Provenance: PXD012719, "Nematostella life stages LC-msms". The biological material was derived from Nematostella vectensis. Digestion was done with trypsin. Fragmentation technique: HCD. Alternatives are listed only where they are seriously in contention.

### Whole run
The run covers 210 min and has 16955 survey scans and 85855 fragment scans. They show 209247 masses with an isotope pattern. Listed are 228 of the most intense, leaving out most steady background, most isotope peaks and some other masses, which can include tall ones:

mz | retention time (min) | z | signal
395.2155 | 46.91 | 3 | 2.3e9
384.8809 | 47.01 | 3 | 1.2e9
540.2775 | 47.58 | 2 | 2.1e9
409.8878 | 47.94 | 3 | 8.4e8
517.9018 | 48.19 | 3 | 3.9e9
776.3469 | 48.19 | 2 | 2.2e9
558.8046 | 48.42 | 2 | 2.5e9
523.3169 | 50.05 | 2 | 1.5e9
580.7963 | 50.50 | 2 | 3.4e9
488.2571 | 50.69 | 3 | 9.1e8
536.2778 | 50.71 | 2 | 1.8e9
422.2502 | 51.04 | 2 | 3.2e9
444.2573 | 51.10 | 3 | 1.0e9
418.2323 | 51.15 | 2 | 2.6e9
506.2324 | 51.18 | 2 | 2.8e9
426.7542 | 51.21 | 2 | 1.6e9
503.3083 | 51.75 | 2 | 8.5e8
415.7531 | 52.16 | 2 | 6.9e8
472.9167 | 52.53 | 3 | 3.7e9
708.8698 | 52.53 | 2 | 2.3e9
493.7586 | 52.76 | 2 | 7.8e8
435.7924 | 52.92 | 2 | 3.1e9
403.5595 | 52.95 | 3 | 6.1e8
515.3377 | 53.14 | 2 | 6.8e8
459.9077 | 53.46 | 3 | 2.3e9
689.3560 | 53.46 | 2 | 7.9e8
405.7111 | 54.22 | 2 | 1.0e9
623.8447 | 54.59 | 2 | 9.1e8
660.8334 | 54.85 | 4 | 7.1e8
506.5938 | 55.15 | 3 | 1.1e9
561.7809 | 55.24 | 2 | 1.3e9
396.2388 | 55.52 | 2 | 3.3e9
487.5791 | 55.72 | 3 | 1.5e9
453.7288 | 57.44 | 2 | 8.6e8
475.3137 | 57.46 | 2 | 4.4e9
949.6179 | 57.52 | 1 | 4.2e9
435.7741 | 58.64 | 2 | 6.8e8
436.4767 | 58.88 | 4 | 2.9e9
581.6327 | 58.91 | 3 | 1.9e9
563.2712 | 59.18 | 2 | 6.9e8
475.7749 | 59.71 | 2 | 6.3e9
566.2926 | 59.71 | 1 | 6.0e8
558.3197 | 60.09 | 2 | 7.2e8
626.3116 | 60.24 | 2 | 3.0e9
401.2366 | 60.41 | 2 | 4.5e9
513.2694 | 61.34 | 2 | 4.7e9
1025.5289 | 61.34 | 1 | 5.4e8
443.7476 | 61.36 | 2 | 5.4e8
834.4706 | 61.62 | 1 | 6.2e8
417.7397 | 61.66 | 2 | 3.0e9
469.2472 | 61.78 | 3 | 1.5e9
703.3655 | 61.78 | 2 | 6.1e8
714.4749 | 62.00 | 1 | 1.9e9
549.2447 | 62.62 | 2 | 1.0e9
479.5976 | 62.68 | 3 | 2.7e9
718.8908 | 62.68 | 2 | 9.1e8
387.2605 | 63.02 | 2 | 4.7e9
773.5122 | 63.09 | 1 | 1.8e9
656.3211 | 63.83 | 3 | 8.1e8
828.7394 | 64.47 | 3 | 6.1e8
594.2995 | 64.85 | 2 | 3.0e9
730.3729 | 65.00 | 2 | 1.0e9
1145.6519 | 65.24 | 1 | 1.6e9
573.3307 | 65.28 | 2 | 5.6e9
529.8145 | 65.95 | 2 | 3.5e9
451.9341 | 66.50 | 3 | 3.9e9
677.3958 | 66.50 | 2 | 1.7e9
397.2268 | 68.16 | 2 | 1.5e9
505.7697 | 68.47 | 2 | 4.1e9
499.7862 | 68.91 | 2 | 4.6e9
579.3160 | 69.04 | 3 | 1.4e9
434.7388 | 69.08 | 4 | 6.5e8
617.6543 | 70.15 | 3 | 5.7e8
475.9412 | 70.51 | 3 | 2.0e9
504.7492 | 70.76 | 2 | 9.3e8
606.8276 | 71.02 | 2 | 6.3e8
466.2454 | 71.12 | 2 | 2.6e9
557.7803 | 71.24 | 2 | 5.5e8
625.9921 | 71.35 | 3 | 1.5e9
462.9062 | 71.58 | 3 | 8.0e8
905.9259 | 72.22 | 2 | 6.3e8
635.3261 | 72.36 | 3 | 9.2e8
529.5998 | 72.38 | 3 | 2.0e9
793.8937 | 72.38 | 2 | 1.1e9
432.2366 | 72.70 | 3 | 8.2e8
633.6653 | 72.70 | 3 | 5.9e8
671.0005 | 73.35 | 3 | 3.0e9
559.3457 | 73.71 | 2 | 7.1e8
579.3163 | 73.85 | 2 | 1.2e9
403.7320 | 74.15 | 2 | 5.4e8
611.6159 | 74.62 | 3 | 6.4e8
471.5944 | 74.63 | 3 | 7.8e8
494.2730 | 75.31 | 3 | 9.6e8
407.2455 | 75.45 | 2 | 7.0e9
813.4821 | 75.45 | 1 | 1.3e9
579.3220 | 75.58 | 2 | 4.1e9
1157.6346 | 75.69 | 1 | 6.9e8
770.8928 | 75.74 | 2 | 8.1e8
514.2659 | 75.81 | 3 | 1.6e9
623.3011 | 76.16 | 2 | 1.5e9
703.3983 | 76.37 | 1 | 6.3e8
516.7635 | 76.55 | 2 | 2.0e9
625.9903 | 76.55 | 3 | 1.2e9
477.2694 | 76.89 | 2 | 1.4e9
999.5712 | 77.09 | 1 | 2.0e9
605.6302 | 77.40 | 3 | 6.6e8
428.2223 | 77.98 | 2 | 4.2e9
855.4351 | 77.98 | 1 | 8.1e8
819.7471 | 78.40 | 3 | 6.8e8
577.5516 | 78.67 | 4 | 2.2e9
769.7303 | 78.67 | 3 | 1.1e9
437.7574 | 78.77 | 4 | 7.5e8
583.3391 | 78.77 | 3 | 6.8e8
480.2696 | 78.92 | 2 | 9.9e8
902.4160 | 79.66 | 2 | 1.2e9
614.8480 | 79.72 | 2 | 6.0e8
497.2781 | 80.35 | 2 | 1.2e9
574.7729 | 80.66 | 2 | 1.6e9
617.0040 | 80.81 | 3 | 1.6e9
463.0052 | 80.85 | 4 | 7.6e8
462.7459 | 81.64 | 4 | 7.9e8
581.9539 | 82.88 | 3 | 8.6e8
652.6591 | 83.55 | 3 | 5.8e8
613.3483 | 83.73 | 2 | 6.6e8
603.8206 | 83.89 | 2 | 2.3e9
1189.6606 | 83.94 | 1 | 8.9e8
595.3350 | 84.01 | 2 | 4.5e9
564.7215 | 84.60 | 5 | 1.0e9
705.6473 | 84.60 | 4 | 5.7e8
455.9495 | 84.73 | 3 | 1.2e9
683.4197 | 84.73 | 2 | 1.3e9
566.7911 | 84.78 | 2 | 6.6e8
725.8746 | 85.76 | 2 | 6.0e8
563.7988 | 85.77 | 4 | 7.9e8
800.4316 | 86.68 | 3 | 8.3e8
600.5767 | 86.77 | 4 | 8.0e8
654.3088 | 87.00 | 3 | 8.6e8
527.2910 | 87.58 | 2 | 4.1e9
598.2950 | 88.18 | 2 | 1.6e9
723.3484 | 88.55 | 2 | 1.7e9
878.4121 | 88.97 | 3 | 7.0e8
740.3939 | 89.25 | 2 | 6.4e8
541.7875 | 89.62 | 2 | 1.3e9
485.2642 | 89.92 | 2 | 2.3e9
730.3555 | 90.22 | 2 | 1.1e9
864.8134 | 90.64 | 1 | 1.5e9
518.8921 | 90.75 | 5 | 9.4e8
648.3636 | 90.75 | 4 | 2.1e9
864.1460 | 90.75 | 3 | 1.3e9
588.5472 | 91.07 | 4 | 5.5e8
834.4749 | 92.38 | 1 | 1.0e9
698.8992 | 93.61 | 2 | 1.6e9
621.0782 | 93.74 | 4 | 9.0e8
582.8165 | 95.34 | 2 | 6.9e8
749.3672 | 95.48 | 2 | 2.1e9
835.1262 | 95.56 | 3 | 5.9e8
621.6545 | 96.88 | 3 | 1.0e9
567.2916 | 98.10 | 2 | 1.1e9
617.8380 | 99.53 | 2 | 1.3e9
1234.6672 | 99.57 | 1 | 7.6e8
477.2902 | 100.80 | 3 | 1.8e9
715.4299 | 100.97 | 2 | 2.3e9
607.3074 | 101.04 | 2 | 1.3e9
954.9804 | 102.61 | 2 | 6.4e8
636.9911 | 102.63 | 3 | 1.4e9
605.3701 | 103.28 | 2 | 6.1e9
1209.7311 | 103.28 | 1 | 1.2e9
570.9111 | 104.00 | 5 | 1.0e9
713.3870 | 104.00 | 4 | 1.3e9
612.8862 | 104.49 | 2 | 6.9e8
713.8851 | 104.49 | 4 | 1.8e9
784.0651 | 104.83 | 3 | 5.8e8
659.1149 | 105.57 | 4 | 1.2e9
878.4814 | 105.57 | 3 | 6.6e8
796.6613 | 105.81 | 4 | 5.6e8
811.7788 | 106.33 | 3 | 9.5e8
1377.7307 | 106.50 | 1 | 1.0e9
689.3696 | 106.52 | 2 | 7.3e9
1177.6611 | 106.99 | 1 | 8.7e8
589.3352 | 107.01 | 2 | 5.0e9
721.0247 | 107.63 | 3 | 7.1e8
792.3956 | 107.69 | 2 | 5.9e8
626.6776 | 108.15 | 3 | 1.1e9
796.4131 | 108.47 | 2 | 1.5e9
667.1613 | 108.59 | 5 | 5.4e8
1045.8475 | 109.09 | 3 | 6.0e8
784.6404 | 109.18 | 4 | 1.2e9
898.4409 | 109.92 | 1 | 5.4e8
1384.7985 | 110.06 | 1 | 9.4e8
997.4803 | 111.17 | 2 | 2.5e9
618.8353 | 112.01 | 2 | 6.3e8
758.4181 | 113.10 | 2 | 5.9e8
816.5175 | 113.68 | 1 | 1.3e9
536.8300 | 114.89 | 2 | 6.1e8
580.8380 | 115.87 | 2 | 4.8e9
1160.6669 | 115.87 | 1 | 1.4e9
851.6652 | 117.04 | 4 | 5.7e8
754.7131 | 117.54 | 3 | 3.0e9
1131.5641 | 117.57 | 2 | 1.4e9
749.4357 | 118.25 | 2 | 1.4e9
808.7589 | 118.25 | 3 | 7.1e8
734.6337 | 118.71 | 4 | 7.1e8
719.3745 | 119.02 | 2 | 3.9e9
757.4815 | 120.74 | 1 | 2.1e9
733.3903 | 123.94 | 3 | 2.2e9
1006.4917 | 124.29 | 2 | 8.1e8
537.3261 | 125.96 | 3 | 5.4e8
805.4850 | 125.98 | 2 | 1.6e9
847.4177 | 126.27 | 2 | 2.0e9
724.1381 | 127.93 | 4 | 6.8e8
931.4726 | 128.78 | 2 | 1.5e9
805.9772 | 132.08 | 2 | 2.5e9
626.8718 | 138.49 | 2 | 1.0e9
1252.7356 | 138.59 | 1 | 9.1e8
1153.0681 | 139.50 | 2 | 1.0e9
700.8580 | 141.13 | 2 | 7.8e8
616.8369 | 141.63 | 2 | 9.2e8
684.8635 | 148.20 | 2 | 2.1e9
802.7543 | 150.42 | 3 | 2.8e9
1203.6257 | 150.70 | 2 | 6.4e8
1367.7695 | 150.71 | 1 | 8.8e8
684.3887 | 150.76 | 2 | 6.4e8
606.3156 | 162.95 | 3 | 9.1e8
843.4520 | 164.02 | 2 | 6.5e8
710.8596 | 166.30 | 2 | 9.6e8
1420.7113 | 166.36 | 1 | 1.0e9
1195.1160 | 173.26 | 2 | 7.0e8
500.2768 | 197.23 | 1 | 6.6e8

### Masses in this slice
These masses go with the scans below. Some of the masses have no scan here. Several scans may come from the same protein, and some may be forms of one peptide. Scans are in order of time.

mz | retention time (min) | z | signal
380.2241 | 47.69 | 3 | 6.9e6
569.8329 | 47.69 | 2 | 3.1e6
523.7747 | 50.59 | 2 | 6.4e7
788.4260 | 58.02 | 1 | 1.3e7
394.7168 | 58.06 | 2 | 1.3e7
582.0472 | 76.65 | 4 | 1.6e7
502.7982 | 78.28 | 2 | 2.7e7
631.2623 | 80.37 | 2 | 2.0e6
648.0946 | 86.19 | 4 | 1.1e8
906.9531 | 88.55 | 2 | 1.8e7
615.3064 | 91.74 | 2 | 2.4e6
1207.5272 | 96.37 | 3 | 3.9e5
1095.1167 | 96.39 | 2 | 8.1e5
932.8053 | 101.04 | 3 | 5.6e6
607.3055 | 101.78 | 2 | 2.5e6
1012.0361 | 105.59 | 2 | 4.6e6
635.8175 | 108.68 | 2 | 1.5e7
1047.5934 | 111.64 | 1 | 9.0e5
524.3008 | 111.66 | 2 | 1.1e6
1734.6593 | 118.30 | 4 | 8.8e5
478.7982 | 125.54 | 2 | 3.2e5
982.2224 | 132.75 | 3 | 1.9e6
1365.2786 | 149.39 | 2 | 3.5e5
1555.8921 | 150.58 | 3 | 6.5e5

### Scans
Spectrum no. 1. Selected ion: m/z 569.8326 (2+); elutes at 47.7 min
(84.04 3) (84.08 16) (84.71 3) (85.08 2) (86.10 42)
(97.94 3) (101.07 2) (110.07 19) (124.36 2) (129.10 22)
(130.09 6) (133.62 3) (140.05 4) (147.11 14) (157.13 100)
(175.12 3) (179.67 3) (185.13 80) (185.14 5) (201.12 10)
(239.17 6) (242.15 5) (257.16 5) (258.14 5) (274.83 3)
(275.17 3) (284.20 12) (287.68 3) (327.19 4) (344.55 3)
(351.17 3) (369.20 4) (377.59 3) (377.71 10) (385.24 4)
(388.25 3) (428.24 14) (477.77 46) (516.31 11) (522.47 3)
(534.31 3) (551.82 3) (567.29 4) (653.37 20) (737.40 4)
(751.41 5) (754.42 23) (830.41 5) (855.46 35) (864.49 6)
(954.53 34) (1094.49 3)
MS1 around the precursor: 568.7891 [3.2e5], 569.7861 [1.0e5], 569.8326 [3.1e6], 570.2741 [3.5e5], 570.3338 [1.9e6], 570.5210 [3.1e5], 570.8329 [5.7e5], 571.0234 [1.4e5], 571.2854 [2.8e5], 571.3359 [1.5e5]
Ranking:
1. AIVTTHGALQK (prob. 99%)
From: D-3-phosphoglycerate dehydrogenase (NEMVEDRAFT_v1g170150, A7SFV8)
Peak assignments:
- a2, 157.13
- b2, 185.13
- y9(2+), 477.77
- L/I immonium, 86.10
- y8, 855.46
- y9, 954.53
- y7, 754.42
- y1-H2O, 129.10
- y6, 653.37
- H immonium, 110.07
- K-NH3 immonium, 84.08
- y1, 147.11
- y8(2+), 428.24
- b3, 284.20
- y5, 516.31
- y7(2+), 377.71
- internal VT, 201.12
- y1-NH3, 130.09
- b9, 864.49
- b8, 751.41
- y2-NH3, 258.14
- y2-H2O, 257.16
- internal LQ, 242.15
- b4, 385.24
- y7-NH3(2+), 369.20
- y7-NH3, 737.40
- y6(2+), 327.19
- y3, 388.25
- Q-NH3 immonium, 84.04
- y10(2+), 534.31
- y2, 275.17
- Q immonium, 101.07

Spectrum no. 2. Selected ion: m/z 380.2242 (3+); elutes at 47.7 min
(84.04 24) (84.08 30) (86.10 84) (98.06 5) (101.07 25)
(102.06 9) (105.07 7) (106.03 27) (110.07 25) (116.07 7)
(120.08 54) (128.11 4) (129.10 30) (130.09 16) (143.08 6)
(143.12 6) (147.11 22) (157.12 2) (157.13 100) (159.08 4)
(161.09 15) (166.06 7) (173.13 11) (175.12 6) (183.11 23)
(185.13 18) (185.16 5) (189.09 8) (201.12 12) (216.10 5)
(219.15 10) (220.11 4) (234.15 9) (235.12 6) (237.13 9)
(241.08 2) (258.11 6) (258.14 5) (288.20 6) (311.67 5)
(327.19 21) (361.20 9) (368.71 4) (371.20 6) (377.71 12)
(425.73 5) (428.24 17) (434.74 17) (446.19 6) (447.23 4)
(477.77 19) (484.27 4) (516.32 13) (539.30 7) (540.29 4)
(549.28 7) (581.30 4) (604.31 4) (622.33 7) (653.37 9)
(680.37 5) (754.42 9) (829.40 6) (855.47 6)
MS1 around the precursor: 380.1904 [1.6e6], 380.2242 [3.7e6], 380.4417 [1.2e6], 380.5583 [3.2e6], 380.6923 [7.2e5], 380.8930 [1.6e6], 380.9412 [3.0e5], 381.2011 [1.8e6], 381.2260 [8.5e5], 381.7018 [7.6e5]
The same neutral mass as scan 1, in a different charge state and at about the same time. The peaks in common include that scan's y5, y6, y6(2+), y7, y7(2+), y8, y8(2+) and y9(2+).
Ranking:
1. AIVTTHGALQK (prob. 99%)
From: D-3-phosphoglycerate dehydrogenase (NEMVEDRAFT_v1g170150, A7SFV8)
Peak assignments:
- a2, 157.13
- L/I immonium, 86.10
- y1-H2O, 129.10
- K-NH3 immonium, 84.08
- Q immonium, 101.07
- H immonium, 110.07
- Q-NH3 immonium, 84.04
- internal VT-H2O, 183.11
- y1, 147.11
- y6(2+), 327.19
- y9(2+), 477.77
- b2, 185.13
- y8(2+), 428.24
- y1-NH3, 130.09
- y5, 516.32
- y7(2+), 377.71
- internal VT, 201.12
- internal VT-CO, 173.13
- y6, 653.37
- y7, 754.42
- y8, 855.47
- b7, 680.37
- y2-NH3, 258.14
- y7-H2O(2+), 368.71

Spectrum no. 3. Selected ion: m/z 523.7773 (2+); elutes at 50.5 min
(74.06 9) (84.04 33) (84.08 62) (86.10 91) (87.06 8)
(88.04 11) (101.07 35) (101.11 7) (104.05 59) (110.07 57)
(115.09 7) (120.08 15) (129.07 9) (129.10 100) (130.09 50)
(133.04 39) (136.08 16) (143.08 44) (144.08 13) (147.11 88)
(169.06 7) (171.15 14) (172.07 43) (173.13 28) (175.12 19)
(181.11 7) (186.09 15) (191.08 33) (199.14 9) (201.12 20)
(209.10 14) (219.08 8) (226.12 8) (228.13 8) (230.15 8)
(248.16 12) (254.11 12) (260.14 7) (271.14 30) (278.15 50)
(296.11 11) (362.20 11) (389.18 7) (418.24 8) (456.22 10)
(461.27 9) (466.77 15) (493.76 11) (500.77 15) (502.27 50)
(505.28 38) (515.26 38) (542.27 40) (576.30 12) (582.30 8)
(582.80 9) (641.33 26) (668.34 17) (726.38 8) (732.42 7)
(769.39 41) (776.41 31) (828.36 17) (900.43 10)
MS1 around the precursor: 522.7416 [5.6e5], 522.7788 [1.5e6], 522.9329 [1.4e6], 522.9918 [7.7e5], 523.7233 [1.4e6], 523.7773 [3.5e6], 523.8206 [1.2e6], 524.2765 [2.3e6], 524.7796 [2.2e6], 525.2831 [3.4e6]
Ranking:
1. NGVTVDVNTK (prob. 99%)
From: D-3-phosphoglycerate dehydrogenase (NEMVEDRAFT_v1g170150, A7SFV8)
Peak assignments:
- y1-H2O, 129.10
- y1, 147.11
- K-NH3 immonium, 84.08
- y1-NH3, 130.09
- b2, 172.07
- precursor-NH3(2+), 515.26
- y7, 776.41
- b3, 271.14
- a2, 144.08
- y5, 576.30
- y2, 248.16
- b3-NH3, 254.11
- D immonium, 88.04
- y3, 362.20
- b9, 900.43
- y4, 461.27
- T immonium, 74.06
- y2-H2O, 230.15
- a1, 87.06
- K immonium, 101.11

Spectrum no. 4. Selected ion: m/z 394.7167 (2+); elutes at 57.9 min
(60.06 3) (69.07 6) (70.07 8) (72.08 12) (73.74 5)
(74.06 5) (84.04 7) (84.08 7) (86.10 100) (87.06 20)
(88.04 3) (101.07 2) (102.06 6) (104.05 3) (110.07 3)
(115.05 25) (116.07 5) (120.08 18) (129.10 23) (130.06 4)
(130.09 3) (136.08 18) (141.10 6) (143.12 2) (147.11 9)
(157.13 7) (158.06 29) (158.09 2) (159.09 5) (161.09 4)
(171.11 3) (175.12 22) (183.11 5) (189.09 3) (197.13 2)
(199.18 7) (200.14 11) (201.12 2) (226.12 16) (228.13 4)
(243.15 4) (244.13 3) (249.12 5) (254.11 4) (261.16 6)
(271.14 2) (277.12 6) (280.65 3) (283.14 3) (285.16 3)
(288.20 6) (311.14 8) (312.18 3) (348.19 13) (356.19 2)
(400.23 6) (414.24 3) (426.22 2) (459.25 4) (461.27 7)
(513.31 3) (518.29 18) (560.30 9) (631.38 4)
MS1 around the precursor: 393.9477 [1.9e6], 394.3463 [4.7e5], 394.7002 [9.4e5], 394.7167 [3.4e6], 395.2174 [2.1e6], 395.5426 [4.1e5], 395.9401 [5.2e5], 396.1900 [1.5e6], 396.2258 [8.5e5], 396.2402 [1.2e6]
Ranking:
1. [Carbamyl]-NLGLSNK (prob. 85%)
From: Uncharacterized protein (NEMVEDRAFT_v1g224212, A7T9L7)
Peak assignments:
- L/I immonium, 86.10
- b1, 158.06
- y1-H2O, 129.10
- N immonium, 87.06
- y5, 518.29
- y3, 348.19
- y1, 147.11
- b3-NH3, 311.14
- K-NH3 immonium, 84.08
- y4, 461.27
- y2, 261.16
- b2-NH3, 254.11
- y6, 631.38
- a2, 243.15
- a1, 130.06
- y1-NH3, 130.09
- y2-NH3, 244.13
- b2, 271.14

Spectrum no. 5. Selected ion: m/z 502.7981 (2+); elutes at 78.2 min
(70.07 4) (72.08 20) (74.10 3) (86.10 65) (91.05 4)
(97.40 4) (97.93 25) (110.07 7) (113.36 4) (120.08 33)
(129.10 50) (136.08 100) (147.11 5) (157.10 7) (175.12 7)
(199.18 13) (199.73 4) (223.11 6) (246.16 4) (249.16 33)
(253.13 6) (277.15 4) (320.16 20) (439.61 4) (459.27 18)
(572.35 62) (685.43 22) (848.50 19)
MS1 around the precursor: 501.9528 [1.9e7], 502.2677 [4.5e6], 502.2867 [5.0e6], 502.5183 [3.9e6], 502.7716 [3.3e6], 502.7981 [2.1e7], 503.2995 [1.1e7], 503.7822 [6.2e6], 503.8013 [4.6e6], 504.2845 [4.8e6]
Ranking:
1. GVYILNVAR (prob. 99%)
From: D-3-phosphoglycerate dehydrogenase (NEMVEDRAFT_v1g170150, A7SFV8)
Peak assignments:
- Y immonium, 136.08
- L/I immonium, 86.10
- y5, 572.35
- a2, 129.10
- internal YI-CO, 249.16
- y6, 685.43
- V immonium, 72.08
- b3, 320.16
- y7, 848.50
- y4, 459.27
- b2, 157.10
- y1, 175.12
- y2, 246.16
- internal YI, 277.15

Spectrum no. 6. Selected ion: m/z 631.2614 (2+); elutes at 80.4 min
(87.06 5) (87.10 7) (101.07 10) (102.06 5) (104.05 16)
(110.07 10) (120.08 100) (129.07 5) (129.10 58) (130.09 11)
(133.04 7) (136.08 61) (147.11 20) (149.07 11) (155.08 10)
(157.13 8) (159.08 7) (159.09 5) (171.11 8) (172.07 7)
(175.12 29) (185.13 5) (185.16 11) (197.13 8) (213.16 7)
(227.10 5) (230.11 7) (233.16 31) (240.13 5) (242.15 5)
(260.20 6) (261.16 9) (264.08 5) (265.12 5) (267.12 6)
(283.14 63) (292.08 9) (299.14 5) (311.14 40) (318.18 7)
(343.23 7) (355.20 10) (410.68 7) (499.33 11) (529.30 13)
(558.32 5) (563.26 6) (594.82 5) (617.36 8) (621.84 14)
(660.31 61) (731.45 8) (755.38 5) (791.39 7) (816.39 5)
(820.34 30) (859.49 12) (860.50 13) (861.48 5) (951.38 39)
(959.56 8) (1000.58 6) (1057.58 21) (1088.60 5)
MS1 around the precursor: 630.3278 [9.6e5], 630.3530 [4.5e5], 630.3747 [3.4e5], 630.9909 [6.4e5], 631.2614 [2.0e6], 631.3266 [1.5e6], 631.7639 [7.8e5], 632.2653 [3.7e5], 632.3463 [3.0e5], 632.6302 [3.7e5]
Ranking:
1. FYMC[Carbamidomethyl]PLC[Carbamidomethyl]DR (prob. 99%)
From: Anoctamin (NEMVEDRAFT_v1g159852, A7RKU7)
Peak assignments:
- F immonium, 120.08
- a2, 283.14
- y5, 660.31
- Y immonium, 136.08
- b2, 311.14
- y7, 951.38
- y6, 820.34
- y1, 175.12
- M immonium, 104.05
- internal MC[Carbamidomethyl], 292.08
- C(cam) immonium, 133.04
- y6(2+), 410.68
- y4, 563.26
- internal MC[Carbamidomethyl]-CO, 264.08

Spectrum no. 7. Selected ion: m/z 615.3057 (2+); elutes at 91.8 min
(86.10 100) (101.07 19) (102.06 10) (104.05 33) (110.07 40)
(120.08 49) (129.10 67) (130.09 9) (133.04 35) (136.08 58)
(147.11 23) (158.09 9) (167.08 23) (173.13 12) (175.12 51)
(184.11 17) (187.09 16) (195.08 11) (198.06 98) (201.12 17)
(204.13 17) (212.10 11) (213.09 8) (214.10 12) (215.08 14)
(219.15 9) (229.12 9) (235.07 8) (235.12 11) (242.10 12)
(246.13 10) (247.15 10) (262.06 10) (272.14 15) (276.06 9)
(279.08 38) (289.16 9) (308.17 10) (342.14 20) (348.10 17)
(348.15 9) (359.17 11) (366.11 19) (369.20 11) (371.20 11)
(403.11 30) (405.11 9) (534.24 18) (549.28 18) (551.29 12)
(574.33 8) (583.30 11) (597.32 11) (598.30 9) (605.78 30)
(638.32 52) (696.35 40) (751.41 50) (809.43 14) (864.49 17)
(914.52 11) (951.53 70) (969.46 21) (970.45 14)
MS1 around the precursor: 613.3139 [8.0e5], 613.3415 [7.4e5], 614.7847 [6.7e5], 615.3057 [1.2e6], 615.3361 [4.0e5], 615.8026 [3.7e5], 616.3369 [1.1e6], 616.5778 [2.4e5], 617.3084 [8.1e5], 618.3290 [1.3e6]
Ranking:
1. MM[Oxidation]SLLSYVNR (prob. 80%)
2. M[Oxidation]MSLLSYVNR (prob. 15%)
From: Uncharacterized protein (NEMVEDRAFT_v1g224212, A7T9L7)
Peak assignments for the first candidate:
- L/I immonium, 86.10
- y8, 951.53
- Y immonium, 136.08
- y5, 638.32
- y1, 175.12
- y6, 751.41
- b2, 279.08
- M immonium, 104.05
- b3, 366.11
- b3-H2O, 348.10
- y7, 864.49
- y2-NH3, 272.14
- b2-CH4SO, 215.08
- y4, 551.29
- y3-NH3, 371.20
- precursor-CH4SO(2+), 583.30
- y1-NH3, 158.09
- y2, 289.16

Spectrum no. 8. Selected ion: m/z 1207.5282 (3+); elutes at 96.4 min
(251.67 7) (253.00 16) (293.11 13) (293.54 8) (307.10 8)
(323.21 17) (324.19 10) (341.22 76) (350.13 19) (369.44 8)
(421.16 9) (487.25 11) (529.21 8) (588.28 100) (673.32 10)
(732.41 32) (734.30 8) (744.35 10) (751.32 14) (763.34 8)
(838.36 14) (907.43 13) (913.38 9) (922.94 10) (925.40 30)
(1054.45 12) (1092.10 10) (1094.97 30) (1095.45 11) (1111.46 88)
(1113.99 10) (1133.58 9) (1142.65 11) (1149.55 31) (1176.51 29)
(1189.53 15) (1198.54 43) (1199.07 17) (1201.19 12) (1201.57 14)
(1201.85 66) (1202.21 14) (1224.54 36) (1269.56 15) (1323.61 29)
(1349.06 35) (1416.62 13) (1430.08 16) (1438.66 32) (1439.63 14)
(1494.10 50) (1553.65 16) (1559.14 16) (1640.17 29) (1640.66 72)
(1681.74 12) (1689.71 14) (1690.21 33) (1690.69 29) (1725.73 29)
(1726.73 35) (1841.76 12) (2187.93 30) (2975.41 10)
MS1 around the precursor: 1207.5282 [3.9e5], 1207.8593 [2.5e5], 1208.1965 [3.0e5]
Ranking:
1. QLVYEGAYC[Carbamidomethyl]ANYPLHDGDDDVIGESSYPSNDR with an M+1 precursor (prob. 98%)
From: Anoctamin (NEMVEDRAFT_v1g159852, A7RKU7)
Peak assignments:
- y5, 588.28
- y10, 1111.46
- b3, 341.22
- y29(2+) M+1, 1640.66
- y27(2+), 1494.10
- y11, 1224.54
- y16 M+1, 1726.73
- y30(2+) M+1, 1690.21
- y13, 1438.66
- y8, 925.40
- y20, 2187.93
- y12, 1323.61
- y16, 1725.73
- y29(2+), 1640.17
- internal YEG, 350.13
- b3-H2O, 323.21
- y25(2+), 1430.08
- y14, 1553.65
- b11, 1269.56
- y6, 751.32
- y7, 838.36
- y30(2+), 1689.71
- internal YE, 293.11
- b8-NH3, 907.43
- precursor-H2O(3+), 1201.19
- y9, 1054.45
- b4-NH3, 487.25
- b6-NH3, 673.32
- b7-NH3, 744.35
- b3-NH3, 324.19
- y6-NH3, 734.30

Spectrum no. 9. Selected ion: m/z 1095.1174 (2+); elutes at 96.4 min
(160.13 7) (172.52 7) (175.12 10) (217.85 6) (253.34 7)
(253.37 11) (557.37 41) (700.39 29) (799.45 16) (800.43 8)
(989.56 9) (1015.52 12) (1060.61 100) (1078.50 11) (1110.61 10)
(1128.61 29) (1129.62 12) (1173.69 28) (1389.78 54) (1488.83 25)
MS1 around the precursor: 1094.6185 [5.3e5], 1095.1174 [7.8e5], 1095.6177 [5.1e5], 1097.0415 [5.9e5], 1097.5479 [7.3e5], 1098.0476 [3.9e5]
Ranking:
1. LSKEELVSEIPKYDGLIVR with an M+1 precursor (prob. 90%)
From: D-3-phosphoglycerate dehydrogenase (NEMVEDRAFT_v1g170150, A7SFV8)
Peak assignments:
- y9, 1060.61
- y12, 1389.78
- y5, 557.37
- b10, 1128.61
- b6, 700.39
- y10, 1173.69
- y13, 1488.83
- b7, 799.45
- b9, 1015.52
- y1, 175.12
- b10-H2O, 1110.61

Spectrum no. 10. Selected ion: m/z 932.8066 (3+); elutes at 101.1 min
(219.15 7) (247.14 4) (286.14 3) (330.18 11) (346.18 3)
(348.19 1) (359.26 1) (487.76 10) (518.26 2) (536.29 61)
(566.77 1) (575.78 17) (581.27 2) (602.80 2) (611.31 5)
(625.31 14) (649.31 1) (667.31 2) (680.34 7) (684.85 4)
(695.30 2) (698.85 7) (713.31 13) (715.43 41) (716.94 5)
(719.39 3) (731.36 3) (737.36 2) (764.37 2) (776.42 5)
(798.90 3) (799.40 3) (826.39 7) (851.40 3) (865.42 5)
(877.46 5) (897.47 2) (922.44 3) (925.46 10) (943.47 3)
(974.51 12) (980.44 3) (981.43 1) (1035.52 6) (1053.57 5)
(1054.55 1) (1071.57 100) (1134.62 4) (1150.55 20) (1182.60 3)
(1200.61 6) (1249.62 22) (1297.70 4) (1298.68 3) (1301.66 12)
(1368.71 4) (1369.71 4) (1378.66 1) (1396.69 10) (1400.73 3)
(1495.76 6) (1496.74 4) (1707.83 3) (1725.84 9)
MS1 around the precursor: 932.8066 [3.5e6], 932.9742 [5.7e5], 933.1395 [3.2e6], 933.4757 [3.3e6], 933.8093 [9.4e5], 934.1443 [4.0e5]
Ranking:
1. GLESGHVGGAGLDVFVTEPPTGSSADLVK (prob. 99%)
From: D-3-phosphoglycerate dehydrogenase (NEMVEDRAFT_v1g170150, A7SFV8)
Peak assignments:
- y11, 1071.57
- y11(2+), 536.29
- b14, 1249.62
- b13, 1150.55
- b13(2+), 575.78
- b14(2+), 625.31
- y10, 974.51
- y13, 1301.66
- internal FVT-H2O, 330.18
- b15, 1396.69
- y10(2+), 487.76
- b18, 1725.84
- b7, 680.34
- internal VF-CO, 219.15
- b15(2+), 698.85
- y12, 1200.61
- b12, 1035.52
- b16, 1495.76
- y8, 776.42
- y9, 877.46
- b10, 865.42
- y11-H2O, 1053.57
- internal VF, 247.14
- y12-H2O, 1182.60
- b18-H2O, 1707.83
- y14, 1400.73
- b11, 922.44
- b17(2+) M+1, 799.40
- y7, 719.39
- internal GLD, 286.14
- b17(2+), 798.90
- b8, 737.36
- b6, 581.27
- b12(2+), 518.26
- internal FVT, 348.19
- b13-H2O(2+), 566.77
- y3, 359.26

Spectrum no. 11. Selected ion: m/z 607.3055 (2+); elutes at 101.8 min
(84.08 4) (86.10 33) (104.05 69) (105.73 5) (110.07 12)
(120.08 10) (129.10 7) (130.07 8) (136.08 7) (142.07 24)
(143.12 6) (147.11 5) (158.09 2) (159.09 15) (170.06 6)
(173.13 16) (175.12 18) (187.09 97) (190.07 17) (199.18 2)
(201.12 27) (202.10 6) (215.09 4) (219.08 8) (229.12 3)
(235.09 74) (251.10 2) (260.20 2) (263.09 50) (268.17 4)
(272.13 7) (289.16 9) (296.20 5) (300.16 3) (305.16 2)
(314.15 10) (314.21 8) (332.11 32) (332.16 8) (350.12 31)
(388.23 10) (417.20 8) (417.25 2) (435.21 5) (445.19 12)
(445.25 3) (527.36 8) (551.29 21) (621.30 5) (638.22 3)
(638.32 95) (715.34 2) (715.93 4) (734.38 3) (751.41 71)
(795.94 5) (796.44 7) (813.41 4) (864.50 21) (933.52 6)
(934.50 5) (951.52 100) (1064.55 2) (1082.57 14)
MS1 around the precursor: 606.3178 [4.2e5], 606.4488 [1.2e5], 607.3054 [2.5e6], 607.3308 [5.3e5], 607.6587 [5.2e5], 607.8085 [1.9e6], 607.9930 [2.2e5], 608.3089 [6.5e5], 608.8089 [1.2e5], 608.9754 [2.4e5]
Ranking:
1. MMSLLSYVNR (prob. 99%)
From: Uncharacterized protein (NEMVEDRAFT_v1g224212, A7T9L7)
Peak assignments:
- y8, 951.52
- y5, 638.32
- a2, 235.09
- y6, 751.41
- M immonium, 104.05
- b2, 263.09
- L/I immonium, 86.10
- b3-H2O, 332.11
- b3, 350.12
- internal SL, 201.12
- y7, 864.50
- y4, 551.29
- y1, 175.12
- internal SL-CO, 173.13
- y9, 1082.57
- b4-H2O, 445.19
- y3, 388.23
- internal MSL-H2O, 314.15
- y2, 289.16
- internal MS, 219.08
- internal SLL, 314.21
- internal MSL, 332.16
- Y immonium, 136.08
- y2-NH3, 272.13
- y8-H2O, 933.52
- y8-NH3, 934.50
- internal SLL-H2O, 296.20
- y5-NH3, 621.30
- internal MSLL, 445.25
- y6-NH3, 734.38
- internal SY, 251.10
- y9-H2O, 1064.55
- y1-NH3, 158.09

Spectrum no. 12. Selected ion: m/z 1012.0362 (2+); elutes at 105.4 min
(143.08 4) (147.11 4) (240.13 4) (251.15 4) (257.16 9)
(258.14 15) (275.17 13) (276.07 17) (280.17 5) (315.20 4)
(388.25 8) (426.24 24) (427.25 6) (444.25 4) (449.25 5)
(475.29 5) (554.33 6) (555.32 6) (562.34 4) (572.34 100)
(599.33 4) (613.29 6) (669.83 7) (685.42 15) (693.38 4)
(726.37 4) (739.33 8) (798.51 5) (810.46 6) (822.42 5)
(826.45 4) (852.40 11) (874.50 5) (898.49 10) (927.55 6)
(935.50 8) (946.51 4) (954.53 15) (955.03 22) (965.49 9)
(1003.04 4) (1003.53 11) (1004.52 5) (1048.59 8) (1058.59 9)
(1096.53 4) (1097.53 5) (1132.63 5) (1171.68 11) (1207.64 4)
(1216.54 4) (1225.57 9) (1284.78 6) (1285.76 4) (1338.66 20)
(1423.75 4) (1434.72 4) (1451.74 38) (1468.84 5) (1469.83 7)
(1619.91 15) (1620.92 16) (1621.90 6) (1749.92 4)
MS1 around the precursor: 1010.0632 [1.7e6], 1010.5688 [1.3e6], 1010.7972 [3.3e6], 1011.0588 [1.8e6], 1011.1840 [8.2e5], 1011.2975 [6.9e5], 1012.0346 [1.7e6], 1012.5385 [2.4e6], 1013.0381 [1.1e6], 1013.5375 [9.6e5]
Ranking:
1. DC[Carbamidomethyl]KPTHLLMEIIPSLQK (prob. 99%)
From: D-3-phosphoglycerate dehydrogenase (NEMVEDRAFT_v1g170150, A7SFV8)
Peak assignments:
- y5, 572.34
- b12, 1451.74
- internal PSLQ, 426.24
- y16(2+) M+1, 955.03
- b11, 1338.66
- b2, 276.07
- y14 M+1, 1620.92
- y2-NH3, 258.14
- y16(2+), 954.53
- y6, 685.42
- y14, 1619.91
- y2, 275.17
- precursor-NH3(2+), 1003.53
- b7, 852.40
- y10, 1171.68
- b10, 1225.57
- y9, 1058.59
- b8, 965.49
- y2-H2O, 257.16
- y3, 388.25
- b6, 739.33
- b11(2+), 669.83
- y5-H2O, 554.33
- y8, 927.55
- b10(2+), 613.29
- y14(2+), 810.46
- y5-NH3, 555.32
- y4, 475.29
- y15(2+), 874.50
- b9 M+1, 1097.53
- internal PTHL, 449.25
- y7, 798.51
- b9, 1096.53
- precursor-H2O(2+), 1003.04
- a12, 1423.75
- internal PTHLLM, 693.38
- y1, 147.11
- b12-NH3, 1434.72
- internal HL, 251.15
- internal PTHLL, 562.34
- b12(2+), 726.37

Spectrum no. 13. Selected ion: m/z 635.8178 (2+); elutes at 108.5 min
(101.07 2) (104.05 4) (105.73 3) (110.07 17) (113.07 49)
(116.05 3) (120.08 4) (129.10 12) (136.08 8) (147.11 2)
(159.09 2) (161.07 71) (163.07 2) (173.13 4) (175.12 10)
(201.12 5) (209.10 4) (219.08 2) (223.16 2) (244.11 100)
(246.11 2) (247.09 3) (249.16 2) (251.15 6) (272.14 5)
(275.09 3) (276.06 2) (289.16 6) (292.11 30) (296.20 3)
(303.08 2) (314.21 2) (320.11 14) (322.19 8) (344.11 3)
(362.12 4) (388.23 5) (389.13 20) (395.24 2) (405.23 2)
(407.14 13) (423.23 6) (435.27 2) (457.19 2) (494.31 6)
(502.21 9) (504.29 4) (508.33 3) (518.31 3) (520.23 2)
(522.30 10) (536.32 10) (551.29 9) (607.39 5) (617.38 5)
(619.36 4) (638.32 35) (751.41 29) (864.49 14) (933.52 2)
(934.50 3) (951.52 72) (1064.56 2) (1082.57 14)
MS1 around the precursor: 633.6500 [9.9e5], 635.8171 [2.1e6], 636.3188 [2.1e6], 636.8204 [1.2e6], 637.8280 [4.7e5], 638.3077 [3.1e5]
Ranking:
1. M[Carbamidomethyl]MSLLSYVNR (prob. 45%)
2. [Carbamidomethyl]-MMSLLSYVNR (prob. 45%)
From: Uncharacterized protein (NEMVEDRAFT_v1g224212, A7T9L7)
Peak assignments for the first candidate:
- y8, 951.52
- a1, 161.07
- y5, 638.32
- a2, 292.11
- y6, 751.41
- b3-H2O, 389.13
- y7, 864.49
- b2, 320.11
- y9, 1082.57
- b3, 407.14
- y1, 175.12
- y4, 551.29
- b4-H2O, 502.21
- Y immonium, 136.08
- y2, 289.16
- y3, 388.23
- y2-NH3, 272.14
- internal SL, 201.12
- internal SL-CO, 173.13
- M immonium, 104.05
- y8-NH3, 934.50
- internal SLL-H2O, 296.20
- y8-H2O, 933.52
- internal SLL, 314.21
- internal MS, 219.08
- y9-H2O, 1064.56
- b4, 520.23

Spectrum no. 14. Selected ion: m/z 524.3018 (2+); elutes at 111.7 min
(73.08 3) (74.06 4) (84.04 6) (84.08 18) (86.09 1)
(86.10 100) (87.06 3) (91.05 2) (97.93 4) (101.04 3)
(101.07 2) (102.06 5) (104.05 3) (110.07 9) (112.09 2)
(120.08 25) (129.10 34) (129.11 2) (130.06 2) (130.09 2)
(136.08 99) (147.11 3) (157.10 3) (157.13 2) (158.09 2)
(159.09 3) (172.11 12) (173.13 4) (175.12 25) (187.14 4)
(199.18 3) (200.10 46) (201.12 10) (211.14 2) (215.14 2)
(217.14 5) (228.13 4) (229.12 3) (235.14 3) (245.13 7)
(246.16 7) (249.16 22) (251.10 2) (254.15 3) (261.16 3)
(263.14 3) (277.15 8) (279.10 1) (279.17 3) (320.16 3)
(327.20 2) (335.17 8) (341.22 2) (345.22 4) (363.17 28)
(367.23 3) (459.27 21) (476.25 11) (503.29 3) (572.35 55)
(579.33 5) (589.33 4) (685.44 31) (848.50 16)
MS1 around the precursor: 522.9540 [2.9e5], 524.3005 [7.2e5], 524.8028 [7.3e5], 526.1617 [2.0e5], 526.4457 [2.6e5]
Relative to scan 5, the neutral mass is about 43.01 Da heavier. Shared peaks include that scan's y1, y2, y4, y5, y6 and y7. Moved by the same mass: scan 5's b2 to 200.10, b3 to 363.17.
Ranking:
1. [Carbamyl]-GVYILNVAR (prob. 85%)
From: D-3-phosphoglycerate dehydrogenase (NEMVEDRAFT_v1g170150, A7SFV8)
Peak assignments:
- L/I immonium, 86.10
- Y immonium, 136.08
- y5, 572.35
- b2, 200.10
- y6, 685.44
- b3, 363.17
- y1, 175.12
- internal YI-CO, 249.16
- y4, 459.27
- y7, 848.50
- a2, 172.11
- b4, 476.25
- internal YI, 277.15
- a3, 335.17
- y2, 246.16
- y3, 345.22
- internal LN, 228.13
- b5, 589.33
- b1, 101.04
- internal VY, 263.14
- N immonium, 87.06
- internal VY-CO, 235.14
- R-NH3 immonium, 112.09
- internal ILN, 341.22
- internal LNV, 327.20
- R immonium, 129.11
- y1-NH3, 158.09

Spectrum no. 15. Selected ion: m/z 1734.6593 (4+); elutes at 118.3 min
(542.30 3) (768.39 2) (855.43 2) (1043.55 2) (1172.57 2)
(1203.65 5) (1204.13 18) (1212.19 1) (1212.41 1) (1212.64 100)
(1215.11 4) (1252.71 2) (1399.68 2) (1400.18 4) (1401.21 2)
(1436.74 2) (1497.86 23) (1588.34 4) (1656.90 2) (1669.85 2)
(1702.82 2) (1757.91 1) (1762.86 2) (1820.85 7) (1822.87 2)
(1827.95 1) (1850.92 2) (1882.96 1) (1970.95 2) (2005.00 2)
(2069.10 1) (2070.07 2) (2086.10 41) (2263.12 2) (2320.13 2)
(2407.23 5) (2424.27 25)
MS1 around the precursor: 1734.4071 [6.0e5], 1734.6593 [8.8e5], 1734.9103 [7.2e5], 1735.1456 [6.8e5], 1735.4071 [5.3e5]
Ranking: not identified

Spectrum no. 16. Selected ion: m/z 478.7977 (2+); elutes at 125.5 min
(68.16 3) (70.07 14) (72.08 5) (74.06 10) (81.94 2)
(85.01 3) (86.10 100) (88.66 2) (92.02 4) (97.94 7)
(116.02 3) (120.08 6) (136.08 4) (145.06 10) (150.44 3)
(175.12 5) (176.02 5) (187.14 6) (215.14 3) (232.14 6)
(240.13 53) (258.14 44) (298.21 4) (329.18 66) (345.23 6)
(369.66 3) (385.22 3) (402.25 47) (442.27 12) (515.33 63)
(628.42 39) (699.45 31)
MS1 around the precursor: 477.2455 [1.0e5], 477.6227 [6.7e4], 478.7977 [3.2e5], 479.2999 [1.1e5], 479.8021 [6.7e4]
Ranking:
1. [Carbamyl]-TLAIIGLGR (prob. 90%)
From: D-3-phosphoglycerate dehydrogenase (NEMVEDRAFT_v1g170150, A7SFV8)
Peak assignments:
- L/I immonium, 86.10
- b3, 329.18
- y5, 515.33
- b2-H2O, 240.13
- y4, 402.25
- b2, 258.14
- y6, 628.42
- y7, 699.45
- b4, 442.27
- T immonium, 74.06
- b1, 145.06
- y2, 232.14
- y3, 345.23
- y1, 175.12
- internal LAI, 298.21
- y4-NH3, 385.22

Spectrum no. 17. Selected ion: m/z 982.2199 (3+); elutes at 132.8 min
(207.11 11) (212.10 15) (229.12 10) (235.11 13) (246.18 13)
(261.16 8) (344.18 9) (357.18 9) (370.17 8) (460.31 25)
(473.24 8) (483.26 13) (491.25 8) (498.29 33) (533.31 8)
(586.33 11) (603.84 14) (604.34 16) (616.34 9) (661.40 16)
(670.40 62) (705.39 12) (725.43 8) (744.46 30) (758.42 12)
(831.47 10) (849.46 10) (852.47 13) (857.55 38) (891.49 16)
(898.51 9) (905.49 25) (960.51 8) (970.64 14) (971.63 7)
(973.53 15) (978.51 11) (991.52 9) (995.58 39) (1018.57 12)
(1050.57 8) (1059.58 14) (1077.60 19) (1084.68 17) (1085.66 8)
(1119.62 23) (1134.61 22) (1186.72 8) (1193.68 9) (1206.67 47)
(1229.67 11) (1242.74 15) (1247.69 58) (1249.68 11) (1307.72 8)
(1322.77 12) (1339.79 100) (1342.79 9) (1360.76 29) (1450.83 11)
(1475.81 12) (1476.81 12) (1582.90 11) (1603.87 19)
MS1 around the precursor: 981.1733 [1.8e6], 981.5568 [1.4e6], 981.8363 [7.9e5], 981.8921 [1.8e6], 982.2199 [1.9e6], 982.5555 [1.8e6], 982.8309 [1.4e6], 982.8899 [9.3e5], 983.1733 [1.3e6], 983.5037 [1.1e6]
Ranking:
1. SKGFLTASVSVGLLDQPGTNLINAVTLVK with an M+2 precursor (prob. 98%)
From: D-3-phosphoglycerate dehydrogenase (NEMVEDRAFT_v1g170150, A7SFV8)
Peak assignments:
- y13, 1339.79
- y13(2+), 670.40
- b13, 1247.69
- y8, 857.55
- y7, 744.46
- y4, 460.31
- b12, 1134.61
- b11, 1077.60
- b16, 1603.87
- y13-H2O(2+), 661.40
- b9, 891.49
- y12, 1242.74
- y9, 970.64
- b11-H2O, 1059.58
- y2, 246.18
- internal PGTNL, 483.26
- y13-NH3, 1322.77
- b7, 705.39
- b15 M+1, 1476.81
- b15, 1475.81
- y14-NH3, 1450.83
- b13-H2O, 1229.67
- internal LD, 229.12
- internal LDQ, 357.18
- b6-H2O, 616.34
- internal PGTN, 370.17
- b10-H2O, 960.51
- y14-H2O(2+), 725.43
- b5, 533.31
- internal FL, 261.16

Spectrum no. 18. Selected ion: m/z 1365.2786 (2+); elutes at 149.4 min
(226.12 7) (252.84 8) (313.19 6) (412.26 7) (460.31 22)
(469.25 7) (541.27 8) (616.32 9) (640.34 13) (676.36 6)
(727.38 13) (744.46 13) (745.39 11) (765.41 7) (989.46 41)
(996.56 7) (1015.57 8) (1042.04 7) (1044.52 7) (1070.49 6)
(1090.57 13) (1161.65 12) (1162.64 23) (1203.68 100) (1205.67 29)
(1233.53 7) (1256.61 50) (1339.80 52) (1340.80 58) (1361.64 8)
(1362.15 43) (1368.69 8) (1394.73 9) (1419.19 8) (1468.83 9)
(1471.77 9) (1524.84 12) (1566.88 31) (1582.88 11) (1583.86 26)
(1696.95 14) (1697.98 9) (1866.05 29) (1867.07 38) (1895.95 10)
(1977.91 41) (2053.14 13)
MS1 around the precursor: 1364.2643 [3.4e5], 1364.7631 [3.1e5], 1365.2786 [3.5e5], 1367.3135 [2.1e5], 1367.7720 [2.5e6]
Ranking:
1. GFLTASVSVGLLDQPGTN[Deamidated]LINAVTLVK with an M+1 precursor (prob. 45%)
2. GFLTASVSVGLLDQ[Deamidated]PGTNLINAVTLVK with an M+1 precursor (prob. 40%)
From: D-3-phosphoglycerate dehydrogenase (NEMVEDRAFT_v1g170150, A7SFV8)
Peak assignments for the first candidate:
- y13, 1340.80
- y18, 1867.07
- y15, 1583.86
- y4, 460.31
- y16, 1696.95
- y20, 2053.14
- y7, 744.46
- b8-H2O, 745.39
- y14, 1468.83
- b7, 676.36

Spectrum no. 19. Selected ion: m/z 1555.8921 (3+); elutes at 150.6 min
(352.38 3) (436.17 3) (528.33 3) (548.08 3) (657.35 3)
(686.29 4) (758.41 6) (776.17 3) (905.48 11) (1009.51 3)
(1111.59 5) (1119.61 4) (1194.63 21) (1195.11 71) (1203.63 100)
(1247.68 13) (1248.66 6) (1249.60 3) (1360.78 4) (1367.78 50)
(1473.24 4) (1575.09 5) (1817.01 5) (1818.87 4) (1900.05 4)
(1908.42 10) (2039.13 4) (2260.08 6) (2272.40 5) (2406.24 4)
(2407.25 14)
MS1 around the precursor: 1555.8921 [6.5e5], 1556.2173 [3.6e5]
Ranking: not identified

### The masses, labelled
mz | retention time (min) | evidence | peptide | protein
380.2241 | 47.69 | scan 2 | AIVTTHGALQK | D-3-phosphoglycerate dehydrogenase (A7SFV8)
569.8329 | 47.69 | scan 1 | AIVTTHGALQK | D-3-phosphoglycerate dehydrogenase (A7SFV8)
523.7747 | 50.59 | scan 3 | NGVTVDVNTK | D-3-phosphoglycerate dehydrogenase (A7SFV8)
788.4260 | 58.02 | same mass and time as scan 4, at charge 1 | [Carbamyl]-NLGLSNK | Uncharacterized protein (A7T9L7)
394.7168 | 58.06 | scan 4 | [Carbamyl]-NLGLSNK | Uncharacterized protein (A7T9L7)
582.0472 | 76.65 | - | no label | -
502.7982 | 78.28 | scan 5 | GVYILNVAR | D-3-phosphoglycerate dehydrogenase (A7SFV8)
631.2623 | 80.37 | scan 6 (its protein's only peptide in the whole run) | FYMC[Carbamidomethyl]PLC[Carbamidomethyl]DR | Anoctamin (A7RKU7) (rests on one peptide)
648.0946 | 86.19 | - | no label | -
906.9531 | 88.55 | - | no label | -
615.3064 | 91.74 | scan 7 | MM[Oxidation]SLLSYVNR (site uncertain) | Uncharacterized protein (A7T9L7)
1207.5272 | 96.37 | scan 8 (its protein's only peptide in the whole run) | QLVYEGAYC[Carbamidomethyl]ANYPLHDGDDDVIGESSYPSNDR with an M+1 precursor | Anoctamin (A7RKU7) (rests on one peptide)
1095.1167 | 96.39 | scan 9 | LSKEELVSEIPKYDGLIVR with an M+1 precursor | D-3-phosphoglycerate dehydrogenase (A7SFV8)
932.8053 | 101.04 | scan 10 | GLESGHVGGAGLDVFVTEPPTGSSADLVK | D-3-phosphoglycerate dehydrogenase (A7SFV8)
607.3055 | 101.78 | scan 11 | MMSLLSYVNR | Uncharacterized protein (A7T9L7)
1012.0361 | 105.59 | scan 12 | DC[Carbamidomethyl]KPTHLLMEIIPSLQK | D-3-phosphoglycerate dehydrogenase (A7SFV8)
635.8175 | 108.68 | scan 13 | M[Carbamidomethyl]MSLLSYVNR (site uncertain) | Uncharacterized protein (A7T9L7)
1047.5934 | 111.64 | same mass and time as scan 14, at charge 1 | [Carbamyl]-GVYILNVAR | D-3-phosphoglycerate dehydrogenase (A7SFV8)
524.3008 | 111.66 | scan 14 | [Carbamyl]-GVYILNVAR | D-3-phosphoglycerate dehydrogenase (A7SFV8)
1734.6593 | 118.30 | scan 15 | no label | -
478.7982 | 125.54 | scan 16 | [Carbamyl]-TLAIIGLGR | D-3-phosphoglycerate dehydrogenase (A7SFV8)
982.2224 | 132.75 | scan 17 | SKGFLTASVSVGLLDQPGTNLINAVTLVK with an M+2 precursor | D-3-phosphoglycerate dehydrogenase (A7SFV8)
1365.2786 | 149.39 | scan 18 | GFLTASVSVGLLDQPGTN[Deamidated]LINAVTLVK with an M+1 precursor (uncertain) | D-3-phosphoglycerate dehydrogenase (A7SFV8)
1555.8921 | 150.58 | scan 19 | no label | -

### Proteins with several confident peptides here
- Scans 1, 2, 3, 5, 9, 10, 12, 14, 16, 17 and 18: 9 peptides of D-3-phosphoglycerate dehydrogenase (NEMVEDRAFT_v1g170150, A7SFV8). These scans cover residues 26-54, 147-155, 228-236, 248-276, 355-394 and 463-479 of its 487 residues.
- Scans 4, 7, 11 and 13: 2 peptides of Uncharacterized protein (NEMVEDRAFT_v1g224212, A7T9L7). These scans cover residues 116-122 and 134-143 of its 205 residues.
- Scans 6 and 8: 2 peptides of Anoctamin (NEMVEDRAFT_v1g159852, A7RKU7). These scans cover residues 191-222 and 300-308 of its 853 residues.